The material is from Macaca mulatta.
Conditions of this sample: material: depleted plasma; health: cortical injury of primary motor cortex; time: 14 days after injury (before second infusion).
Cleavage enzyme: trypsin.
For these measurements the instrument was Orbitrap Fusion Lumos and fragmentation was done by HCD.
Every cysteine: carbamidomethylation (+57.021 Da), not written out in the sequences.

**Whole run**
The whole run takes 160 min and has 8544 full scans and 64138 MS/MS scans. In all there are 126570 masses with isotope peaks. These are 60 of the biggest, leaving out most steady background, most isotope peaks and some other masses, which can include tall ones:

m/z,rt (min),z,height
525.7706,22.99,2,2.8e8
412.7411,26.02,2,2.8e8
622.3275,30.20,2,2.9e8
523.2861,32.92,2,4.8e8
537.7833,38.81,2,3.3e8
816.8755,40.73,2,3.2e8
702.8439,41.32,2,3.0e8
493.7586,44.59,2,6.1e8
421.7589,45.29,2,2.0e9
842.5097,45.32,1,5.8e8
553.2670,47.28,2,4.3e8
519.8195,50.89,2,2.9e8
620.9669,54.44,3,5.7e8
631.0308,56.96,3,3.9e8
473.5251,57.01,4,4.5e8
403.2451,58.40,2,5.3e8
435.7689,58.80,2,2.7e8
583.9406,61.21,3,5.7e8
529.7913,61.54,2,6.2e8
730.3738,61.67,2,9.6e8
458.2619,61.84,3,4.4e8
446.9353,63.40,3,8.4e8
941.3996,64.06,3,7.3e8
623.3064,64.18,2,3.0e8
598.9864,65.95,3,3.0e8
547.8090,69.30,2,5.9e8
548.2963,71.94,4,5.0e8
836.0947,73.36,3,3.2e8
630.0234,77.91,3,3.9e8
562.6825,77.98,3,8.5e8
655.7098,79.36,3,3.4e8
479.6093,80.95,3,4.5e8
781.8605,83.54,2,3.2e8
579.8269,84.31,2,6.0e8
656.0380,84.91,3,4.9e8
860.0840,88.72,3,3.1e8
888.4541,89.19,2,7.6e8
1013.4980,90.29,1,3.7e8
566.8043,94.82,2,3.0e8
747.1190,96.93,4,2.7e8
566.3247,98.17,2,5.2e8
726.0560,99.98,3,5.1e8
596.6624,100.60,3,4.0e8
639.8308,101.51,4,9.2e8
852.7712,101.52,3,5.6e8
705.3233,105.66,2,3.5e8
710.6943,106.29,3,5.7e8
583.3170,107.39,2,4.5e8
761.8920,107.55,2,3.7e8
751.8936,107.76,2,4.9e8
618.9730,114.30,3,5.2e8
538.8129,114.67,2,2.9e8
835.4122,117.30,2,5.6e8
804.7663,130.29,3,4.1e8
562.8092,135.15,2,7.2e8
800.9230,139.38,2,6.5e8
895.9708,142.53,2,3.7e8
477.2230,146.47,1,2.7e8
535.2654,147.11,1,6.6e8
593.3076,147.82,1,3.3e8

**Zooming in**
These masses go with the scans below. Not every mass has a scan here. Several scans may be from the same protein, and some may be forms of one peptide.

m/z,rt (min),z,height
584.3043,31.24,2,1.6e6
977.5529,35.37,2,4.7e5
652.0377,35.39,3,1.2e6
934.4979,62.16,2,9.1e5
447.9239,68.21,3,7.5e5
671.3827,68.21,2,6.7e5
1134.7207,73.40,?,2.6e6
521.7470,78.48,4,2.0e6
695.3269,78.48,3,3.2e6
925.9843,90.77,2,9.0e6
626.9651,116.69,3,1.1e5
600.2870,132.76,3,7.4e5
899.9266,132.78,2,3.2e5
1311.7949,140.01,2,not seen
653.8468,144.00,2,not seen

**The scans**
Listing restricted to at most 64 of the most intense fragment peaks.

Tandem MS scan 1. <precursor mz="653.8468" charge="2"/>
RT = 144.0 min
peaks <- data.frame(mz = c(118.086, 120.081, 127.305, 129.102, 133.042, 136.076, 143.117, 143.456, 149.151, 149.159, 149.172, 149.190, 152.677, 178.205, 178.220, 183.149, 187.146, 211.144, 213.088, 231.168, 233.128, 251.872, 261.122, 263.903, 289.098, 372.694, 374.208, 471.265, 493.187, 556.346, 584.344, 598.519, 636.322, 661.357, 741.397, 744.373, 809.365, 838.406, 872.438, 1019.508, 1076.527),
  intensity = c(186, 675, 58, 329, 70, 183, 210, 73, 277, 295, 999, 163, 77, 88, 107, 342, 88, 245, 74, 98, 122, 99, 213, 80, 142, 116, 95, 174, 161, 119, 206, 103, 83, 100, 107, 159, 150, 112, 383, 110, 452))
Assignment: PLPYICQFGIV - high
From: C-type lectin domain family 3 member B (CLEC3B, F6T0W5)
Peak labels:
y1 118.086
Imm-F 120.081
Imm-C(cam) 133.042
Imm-Y 136.076
a2 183.149
b2 211.144
y2 231.168
internal PY-CO 233.128
internal PY 261.122
internal CQ 289.098
internal LPY 374.208
b4 471.265
internal CQFG 493.187
a5 556.346
b5 584.344
b6 744.373
internal PYICQF 809.365
b7 872.438
b8 1019.508
b9 1076.527

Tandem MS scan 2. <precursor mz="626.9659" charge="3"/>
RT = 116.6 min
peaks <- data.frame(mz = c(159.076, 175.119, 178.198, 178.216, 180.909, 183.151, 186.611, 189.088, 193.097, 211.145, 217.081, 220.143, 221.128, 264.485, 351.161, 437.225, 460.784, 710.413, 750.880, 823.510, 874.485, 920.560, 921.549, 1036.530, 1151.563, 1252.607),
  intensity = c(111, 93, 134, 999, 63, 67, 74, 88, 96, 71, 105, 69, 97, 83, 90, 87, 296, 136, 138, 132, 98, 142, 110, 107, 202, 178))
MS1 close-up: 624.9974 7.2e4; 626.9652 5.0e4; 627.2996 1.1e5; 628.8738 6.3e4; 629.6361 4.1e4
Assignment: ASGYTFTDYYLHWVR - high
From: Ig-like domain-containing protein (A0A5F7ZWI2)
Peak labels:
b2 159.076
y1 175.119
y5 710.413
y11^2 750.880
y7 1036.530
y8 1151.563
y9 1252.607

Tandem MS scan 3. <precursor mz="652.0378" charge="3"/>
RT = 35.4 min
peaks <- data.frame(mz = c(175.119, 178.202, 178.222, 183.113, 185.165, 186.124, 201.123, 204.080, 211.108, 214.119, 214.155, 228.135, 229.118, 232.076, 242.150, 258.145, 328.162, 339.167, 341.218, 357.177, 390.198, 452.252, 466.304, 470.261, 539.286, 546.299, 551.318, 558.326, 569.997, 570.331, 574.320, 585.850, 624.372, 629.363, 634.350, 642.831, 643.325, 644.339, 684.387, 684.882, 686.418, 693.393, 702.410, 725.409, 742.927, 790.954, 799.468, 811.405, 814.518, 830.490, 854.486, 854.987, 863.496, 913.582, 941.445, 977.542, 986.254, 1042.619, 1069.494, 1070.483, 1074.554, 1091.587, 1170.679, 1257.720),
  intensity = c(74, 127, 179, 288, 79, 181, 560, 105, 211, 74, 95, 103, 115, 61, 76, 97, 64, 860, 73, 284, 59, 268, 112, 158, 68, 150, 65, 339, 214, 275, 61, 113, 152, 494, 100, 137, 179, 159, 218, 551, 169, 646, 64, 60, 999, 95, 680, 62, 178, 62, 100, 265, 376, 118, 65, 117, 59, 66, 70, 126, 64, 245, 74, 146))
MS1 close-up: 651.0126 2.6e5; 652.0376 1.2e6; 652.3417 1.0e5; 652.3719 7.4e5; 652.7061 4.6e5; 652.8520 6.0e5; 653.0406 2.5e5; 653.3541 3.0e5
Assignment: EVQLVQSGAEVKKPGASVK - high
From: Ig-like domain-containing protein (A0A5F7ZWI2)
Peak labels:
a2 201.123
b2-H2O 211.108
internal QL-CO 214.155
internal VQ 228.135
b2 229.118
internal QL 242.150
internal ASV 258.145
b3-H2O 339.167
internal VQL 341.218
b3 357.177
b4-H2O 452.252
b4 470.261
b5-H2O 551.318
y6 558.326
y12^2 585.850
y13^2 629.363
y14-H2O^2 684.387
y14-NH3^2 684.882
y7 686.418
y14^2 693.393
y15^2 742.927
y16-NH3^2 790.954
y16^2 799.468
y8 814.518
y17-H2O^2 854.486
y17-NH3^2 854.987
y17^2 863.496
y9 913.582
y10 1042.619
y12 1170.679
y13 1257.720
Further peaks fit a co-eluting peptide: NVNFQKAINEK, 2+, precursor 652.85. Ions: b2 214.119, b3 328.162, y3 390.198, y5 574.320, y6 702.410, y8 977.542, y9 1091.587

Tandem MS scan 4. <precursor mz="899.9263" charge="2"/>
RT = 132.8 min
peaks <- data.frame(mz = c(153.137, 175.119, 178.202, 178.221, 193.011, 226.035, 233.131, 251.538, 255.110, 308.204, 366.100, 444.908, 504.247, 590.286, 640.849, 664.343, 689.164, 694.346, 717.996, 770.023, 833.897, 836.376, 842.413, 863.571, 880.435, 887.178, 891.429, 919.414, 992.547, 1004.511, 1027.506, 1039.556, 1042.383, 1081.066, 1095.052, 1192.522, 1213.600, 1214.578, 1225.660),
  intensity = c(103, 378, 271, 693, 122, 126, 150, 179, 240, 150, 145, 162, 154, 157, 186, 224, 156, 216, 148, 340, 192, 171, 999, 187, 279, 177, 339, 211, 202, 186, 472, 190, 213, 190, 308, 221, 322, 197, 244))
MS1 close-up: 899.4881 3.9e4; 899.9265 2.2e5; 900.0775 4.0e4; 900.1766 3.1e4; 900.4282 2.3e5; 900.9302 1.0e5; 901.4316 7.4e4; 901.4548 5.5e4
Assignment: DRWQWFWSPSTFR - high
From: Apolipoprotein C-IV (APOC4, A0A5F8A7J9)
Peak labels:
y1 175.119
b2-NH3 255.110
y5-NH3 590.286
y6 694.346
y12-NH3^2 833.897
y12^2 842.413
y7 880.435
prec-NH3^2 891.429
b6 919.414
y8 1027.506
b8 1192.522
y9 1213.600

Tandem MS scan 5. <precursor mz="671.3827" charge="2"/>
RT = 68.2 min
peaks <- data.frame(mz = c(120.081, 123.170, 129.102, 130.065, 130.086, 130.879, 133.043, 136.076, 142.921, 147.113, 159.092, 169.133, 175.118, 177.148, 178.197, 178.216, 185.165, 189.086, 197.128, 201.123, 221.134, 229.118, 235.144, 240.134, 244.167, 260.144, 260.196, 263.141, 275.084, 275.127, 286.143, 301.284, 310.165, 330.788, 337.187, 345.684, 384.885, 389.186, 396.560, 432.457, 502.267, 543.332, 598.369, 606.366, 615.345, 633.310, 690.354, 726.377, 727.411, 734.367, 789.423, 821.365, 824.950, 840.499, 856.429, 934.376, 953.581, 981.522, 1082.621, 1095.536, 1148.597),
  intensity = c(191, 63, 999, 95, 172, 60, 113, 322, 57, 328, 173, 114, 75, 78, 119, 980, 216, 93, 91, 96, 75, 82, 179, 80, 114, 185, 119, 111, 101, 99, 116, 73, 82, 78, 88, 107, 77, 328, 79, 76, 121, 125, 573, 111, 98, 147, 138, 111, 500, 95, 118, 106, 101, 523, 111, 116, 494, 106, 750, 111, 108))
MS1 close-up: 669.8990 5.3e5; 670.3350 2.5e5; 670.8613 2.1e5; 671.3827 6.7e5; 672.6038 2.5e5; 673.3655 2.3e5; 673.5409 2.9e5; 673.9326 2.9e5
Assignment: MKELLEPVLNR - high
From: Apolipoprotein C-IV (APOC4, A0A5F8A7J9)
Peak labels:
y1 175.118
b2 260.144
b3 389.186
b4 502.267
y5 598.369
y6 727.411
y7 840.499
y8 953.581
y9 1082.621

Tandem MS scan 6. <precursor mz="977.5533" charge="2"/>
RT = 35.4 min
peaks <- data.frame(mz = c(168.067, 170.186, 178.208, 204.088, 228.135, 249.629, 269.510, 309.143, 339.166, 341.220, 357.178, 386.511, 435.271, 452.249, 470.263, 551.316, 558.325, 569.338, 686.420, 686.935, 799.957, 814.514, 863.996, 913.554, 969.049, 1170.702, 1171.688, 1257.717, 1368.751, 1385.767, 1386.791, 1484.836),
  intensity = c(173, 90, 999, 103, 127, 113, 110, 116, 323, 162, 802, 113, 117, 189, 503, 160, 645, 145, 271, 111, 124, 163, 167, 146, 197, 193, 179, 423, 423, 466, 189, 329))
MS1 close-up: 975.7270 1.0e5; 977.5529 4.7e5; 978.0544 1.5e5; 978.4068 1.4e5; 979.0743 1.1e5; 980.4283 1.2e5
Same neutral mass as scan 3, at another charge and at about the same time. Shared peaks include scan 3's b3, b4, y6, y7, y8, y12 and y13.
Assignment: EVQLVQSGAEVKKPGASVK - fairly high
From: Ig-like domain-containing protein (A0A5F7ZWI2)
Peak labels:
internal VQ 228.135
b3-H2O 339.166
internal VQL 341.220
b3 357.178
b4-H2O 452.249
b4 470.263
b5-H2O 551.316
y6 558.325
b5 569.338
y7 686.420
y8 814.514
prec-NH3^2 969.049
y12 1170.702
y13 1257.717
y14-NH3 1368.751
y14 1385.767
y15 1484.836

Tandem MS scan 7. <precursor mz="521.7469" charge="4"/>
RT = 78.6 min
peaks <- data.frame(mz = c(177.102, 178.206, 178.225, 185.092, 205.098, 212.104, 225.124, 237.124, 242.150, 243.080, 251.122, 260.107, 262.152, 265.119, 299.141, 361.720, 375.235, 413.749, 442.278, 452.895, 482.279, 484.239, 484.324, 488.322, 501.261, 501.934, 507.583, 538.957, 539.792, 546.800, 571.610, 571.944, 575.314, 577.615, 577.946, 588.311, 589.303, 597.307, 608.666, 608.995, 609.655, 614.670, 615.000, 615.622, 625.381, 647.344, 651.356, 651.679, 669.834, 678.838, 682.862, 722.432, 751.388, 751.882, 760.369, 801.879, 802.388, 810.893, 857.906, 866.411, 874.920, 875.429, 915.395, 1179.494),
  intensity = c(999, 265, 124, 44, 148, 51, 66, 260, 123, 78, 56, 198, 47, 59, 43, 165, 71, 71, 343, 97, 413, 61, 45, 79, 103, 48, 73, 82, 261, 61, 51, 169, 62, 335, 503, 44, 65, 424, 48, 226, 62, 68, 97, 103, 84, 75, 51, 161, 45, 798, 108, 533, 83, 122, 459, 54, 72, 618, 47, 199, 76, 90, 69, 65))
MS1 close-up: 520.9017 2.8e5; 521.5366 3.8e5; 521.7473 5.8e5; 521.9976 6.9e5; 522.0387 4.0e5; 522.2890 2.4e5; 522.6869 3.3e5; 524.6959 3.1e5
Assignment: GFMQTYYDDHLRDLGPR - high
From: Apolipoprotein C-IV (APOC4, A0A5F8A7J9)
Peak labels:
a2 177.102
b2 205.098
internal TY-CO 237.124
internal MQ 260.107
internal TY 265.119
y7^2 413.749
y4 442.278
y11^3 452.895
y8^2 482.279
y9^2 539.792
y10^2 597.307
y11-H2O^2 669.834
y11^2 678.838
y12^2 760.369
y13-NH3^2 802.388
y13^2 810.893
y14-NH3^2 866.411
y14^2 874.920
y14^2 iso1 875.429
Further peaks fit a co-eluting peptide: LQQVLHAGSGPCLPHLLSR, 4+, precursor 521.54. Ions: b2 242.150, y2 262.152, y3 375.235, y4 488.322, y5 625.381, y6 722.432

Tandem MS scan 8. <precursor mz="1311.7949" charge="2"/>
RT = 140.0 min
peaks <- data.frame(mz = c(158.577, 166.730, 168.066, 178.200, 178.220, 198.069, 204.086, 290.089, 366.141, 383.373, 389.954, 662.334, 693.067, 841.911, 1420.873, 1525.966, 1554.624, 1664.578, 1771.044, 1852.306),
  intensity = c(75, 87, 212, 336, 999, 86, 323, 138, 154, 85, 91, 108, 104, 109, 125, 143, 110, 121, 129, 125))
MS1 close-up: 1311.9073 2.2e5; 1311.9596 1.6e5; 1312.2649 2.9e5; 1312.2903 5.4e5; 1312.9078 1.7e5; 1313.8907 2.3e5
Assignment: unassigned

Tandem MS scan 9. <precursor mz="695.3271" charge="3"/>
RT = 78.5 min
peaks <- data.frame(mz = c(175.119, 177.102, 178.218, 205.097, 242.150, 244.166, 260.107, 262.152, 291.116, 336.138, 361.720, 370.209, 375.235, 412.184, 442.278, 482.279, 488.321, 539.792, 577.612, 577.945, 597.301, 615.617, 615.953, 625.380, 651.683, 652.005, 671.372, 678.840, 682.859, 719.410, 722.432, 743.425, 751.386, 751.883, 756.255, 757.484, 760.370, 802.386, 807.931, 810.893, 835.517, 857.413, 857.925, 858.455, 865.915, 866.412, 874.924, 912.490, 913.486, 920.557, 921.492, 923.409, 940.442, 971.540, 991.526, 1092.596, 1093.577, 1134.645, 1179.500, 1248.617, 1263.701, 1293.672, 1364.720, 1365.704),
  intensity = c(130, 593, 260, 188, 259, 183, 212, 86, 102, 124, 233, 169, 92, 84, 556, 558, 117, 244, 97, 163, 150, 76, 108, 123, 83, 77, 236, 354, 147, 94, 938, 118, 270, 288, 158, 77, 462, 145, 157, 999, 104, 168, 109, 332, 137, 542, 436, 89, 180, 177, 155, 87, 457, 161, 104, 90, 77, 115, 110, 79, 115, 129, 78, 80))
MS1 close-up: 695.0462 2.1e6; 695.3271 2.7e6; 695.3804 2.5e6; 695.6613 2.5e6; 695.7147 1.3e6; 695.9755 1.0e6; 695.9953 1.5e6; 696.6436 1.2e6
Same neutral mass as scan 7, in a different charge state and at about the same time. The peaks in common include scan 7's y4, y8^2, y9^2, y10^2, y11^2, y12^2, y13^2 and y14^2.
Assignment: GFMQTYYDDHLRDLGPR - high
From: Apolipoprotein C-IV (APOC4, A0A5F8A7J9)
Peak labels:
y1 175.119
a2 177.102
b2 205.097
internal MQ 260.107
b3 336.138
y4 442.278
y8^2 482.279
y9^2 539.792
y10^2 597.301
y11^2 678.840
y12^2 760.370
y13-NH3^2 802.386
y13^2 810.893
y14-H2O^2 865.915
y14-NH3^2 866.412
y14^2 874.924
y15^2 940.442
Further peaks fit a co-eluting peptide: LQQVLHAGSGPCLPHLLSR, 3+, precursor 695.05. Ions: b2 242.150, y2 262.152, b3 370.209, y3 375.235, y4 488.321, y5 625.380, y6 722.432, y7 835.517, y9 1092.596, b12 1248.617, y12 1293.672, y13 1364.720

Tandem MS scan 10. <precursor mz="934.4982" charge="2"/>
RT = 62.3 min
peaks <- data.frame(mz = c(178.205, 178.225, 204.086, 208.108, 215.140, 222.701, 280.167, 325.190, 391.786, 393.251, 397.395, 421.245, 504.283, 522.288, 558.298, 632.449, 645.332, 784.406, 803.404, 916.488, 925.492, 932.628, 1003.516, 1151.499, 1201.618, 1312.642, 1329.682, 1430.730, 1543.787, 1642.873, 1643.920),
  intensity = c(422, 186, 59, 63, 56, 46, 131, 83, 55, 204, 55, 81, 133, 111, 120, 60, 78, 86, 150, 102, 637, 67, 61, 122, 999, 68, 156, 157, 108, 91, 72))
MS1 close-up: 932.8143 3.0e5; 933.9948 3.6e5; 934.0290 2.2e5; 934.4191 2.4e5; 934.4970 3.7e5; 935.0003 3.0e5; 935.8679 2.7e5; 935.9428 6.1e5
Assignment: QPVLTQPTSLSASPGASAR - high
From: Ig-like domain-containing protein (F7DFB4)
Peak labels:
b2-H2O 208.108
internal LT 215.140
b3 325.190
b4-NH3 421.245
b5-NH3 522.288
y6 558.298
y7 645.332
y9 803.404
y10 916.488
prec-H2O^2 925.492
y11 1003.516
y13 1201.618
y14-NH3 1312.642
y14 1329.682
y15 1430.730
y16 1543.787
y17 1642.873

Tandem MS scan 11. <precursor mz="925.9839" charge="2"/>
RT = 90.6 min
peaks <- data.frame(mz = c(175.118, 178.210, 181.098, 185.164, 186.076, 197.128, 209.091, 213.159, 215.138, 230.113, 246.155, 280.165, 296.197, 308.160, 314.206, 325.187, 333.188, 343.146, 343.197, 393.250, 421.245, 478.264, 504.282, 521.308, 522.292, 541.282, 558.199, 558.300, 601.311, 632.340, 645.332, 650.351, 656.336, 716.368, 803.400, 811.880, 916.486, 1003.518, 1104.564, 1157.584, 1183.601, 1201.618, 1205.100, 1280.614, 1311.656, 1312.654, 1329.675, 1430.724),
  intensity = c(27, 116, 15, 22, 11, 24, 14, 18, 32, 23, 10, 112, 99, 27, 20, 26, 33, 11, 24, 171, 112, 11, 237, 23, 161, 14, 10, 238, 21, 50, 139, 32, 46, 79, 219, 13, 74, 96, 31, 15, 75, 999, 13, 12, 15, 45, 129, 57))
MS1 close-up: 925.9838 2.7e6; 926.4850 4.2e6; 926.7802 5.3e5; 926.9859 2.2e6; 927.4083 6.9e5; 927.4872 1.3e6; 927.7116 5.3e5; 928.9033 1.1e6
Compared with scan 10, this peptide measures about 17.03 Da lighter. Recurring here: scan 10's y6, y7, y9, y10, y11, y13, y14 and y15. Shifted by that mass: scan 10's b3 to 308.160.
Assignment: [-17.0265]-QPVLTQPTSLSASPGASAR - high
From: Ig-like domain-containing protein (F7DFB4)
Peak labels:
y1 175.118
a2 181.098
internal VL-CO 185.164
internal PV 197.128
b2 209.091
internal VL 213.159
internal LT 215.138
internal TQ 230.113
y2 246.155
a3 280.165
internal VLT-H2O 296.197
b3 308.160
internal VLT 314.206
internal LTQ-H2O 325.187
y3 333.188
internal LTQ 343.197
a4 393.250
b4 421.245
b5-H2O 504.282
b5 522.292
y6 558.300
y13^2 601.311
b6-H2O 632.340
y7 645.332
b6 650.351
y14-H2O^2 656.336
y8 716.368
y9 803.400
y10 916.486
y11 1003.518
y12 1104.564
y13-H2O 1183.601
y13 1201.618
y14-H2O 1311.656
y14-NH3 1312.654
y14 1329.675
y15 1430.724

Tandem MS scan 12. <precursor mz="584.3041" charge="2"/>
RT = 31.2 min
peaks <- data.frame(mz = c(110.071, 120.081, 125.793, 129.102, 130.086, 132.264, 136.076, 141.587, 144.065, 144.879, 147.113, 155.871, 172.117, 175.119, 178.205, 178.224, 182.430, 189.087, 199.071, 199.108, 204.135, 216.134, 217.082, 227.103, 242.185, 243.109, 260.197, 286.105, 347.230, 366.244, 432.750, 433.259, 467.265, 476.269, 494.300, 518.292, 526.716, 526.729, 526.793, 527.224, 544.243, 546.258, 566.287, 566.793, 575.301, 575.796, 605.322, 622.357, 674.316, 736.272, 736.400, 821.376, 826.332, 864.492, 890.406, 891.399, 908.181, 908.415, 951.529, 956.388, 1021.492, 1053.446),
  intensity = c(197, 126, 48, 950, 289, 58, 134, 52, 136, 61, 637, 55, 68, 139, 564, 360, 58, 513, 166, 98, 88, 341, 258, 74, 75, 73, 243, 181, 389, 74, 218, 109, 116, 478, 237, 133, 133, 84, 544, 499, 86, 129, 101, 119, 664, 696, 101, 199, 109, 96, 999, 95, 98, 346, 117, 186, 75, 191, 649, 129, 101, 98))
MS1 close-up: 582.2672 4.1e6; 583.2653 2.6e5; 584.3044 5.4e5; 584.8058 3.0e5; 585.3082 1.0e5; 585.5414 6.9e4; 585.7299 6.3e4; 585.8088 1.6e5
Assignment: DTSKNQFSLK - high
From: Anti-quaternary epitope monoclonal antibody heavy chain (F1D885)
Peak labels:
Imm-F 120.081
y1-H2O 129.102
y1-NH3 130.086
y1 147.113
a2 189.087
b2-H2O 199.071
internal SK 216.134
b2 217.082
y2-H2O 242.185
internal NQ 243.109
y2 260.197
b3-H2O 286.105
y3 347.230
y7^2 432.750
y8-H2O^2 467.265
y8^2 476.269
y4 494.300
y9^2 526.793
b5 546.258
prec-H2O^2 575.301
prec-NH3^2 575.796
y5-NH3 605.322
y5 622.357
b6 674.316
y6 736.400
b7 821.376
y7 864.492
b8-H2O 890.406
b8-NH3 891.399
b8 908.415
y8 951.529
b9 1021.492

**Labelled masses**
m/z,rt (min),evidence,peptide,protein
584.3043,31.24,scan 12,DTSKNQFSLK,Anti-quaternary epitope monoclonal antibody heavy chain (F1D885)
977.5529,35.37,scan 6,EVQLVQSGAEVKKPGASVK,Ig-like domain-containing protein (A0A5F7ZWI2)
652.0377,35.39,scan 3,EVQLVQSGAEVKKPGASVK,Ig-like domain-containing protein (A0A5F7ZWI2)
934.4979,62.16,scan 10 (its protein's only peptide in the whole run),QPVLTQPTSLSASPGASAR,Ig-like domain-containing protein (F7DFB4) (rests on one peptide)
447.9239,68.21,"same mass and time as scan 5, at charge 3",MKELLEPVLNR,APOC4
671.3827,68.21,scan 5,MKELLEPVLNR,APOC4
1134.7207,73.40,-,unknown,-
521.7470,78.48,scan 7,GFMQTYYDDHLRDLGPR,APOC4
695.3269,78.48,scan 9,GFMQTYYDDHLRDLGPR,APOC4
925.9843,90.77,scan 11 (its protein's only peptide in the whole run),[-17.0265]-QPVLTQPTSLSASPGASAR,Ig-like domain-containing protein (F7DFB4) (rests on one peptide)
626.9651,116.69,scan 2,ASGYTFTDYYLHWVR,Ig-like domain-containing protein (A0A5F7ZWI2)
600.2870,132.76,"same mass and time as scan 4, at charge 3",DRWQWFWSPSTFR,APOC4
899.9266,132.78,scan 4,DRWQWFWSPSTFR,APOC4
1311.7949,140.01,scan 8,unknown,-
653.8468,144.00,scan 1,PLPYICQFGIV,CLEC3B

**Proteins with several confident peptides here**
- Scans 2, 3 and 6: 2 peptides of Ig-like domain-containing protein (A0A5F7ZWI2). These scans cover residues 24-42 and 47-61 of its 124 residues.
- Scans 4, 5, 7 and 9: 3 peptides of Apolipoprotein C-IV (APOC4, A0A5F8A7J9). These scans cover residues 54-64 and 67-96 of its 127 residues.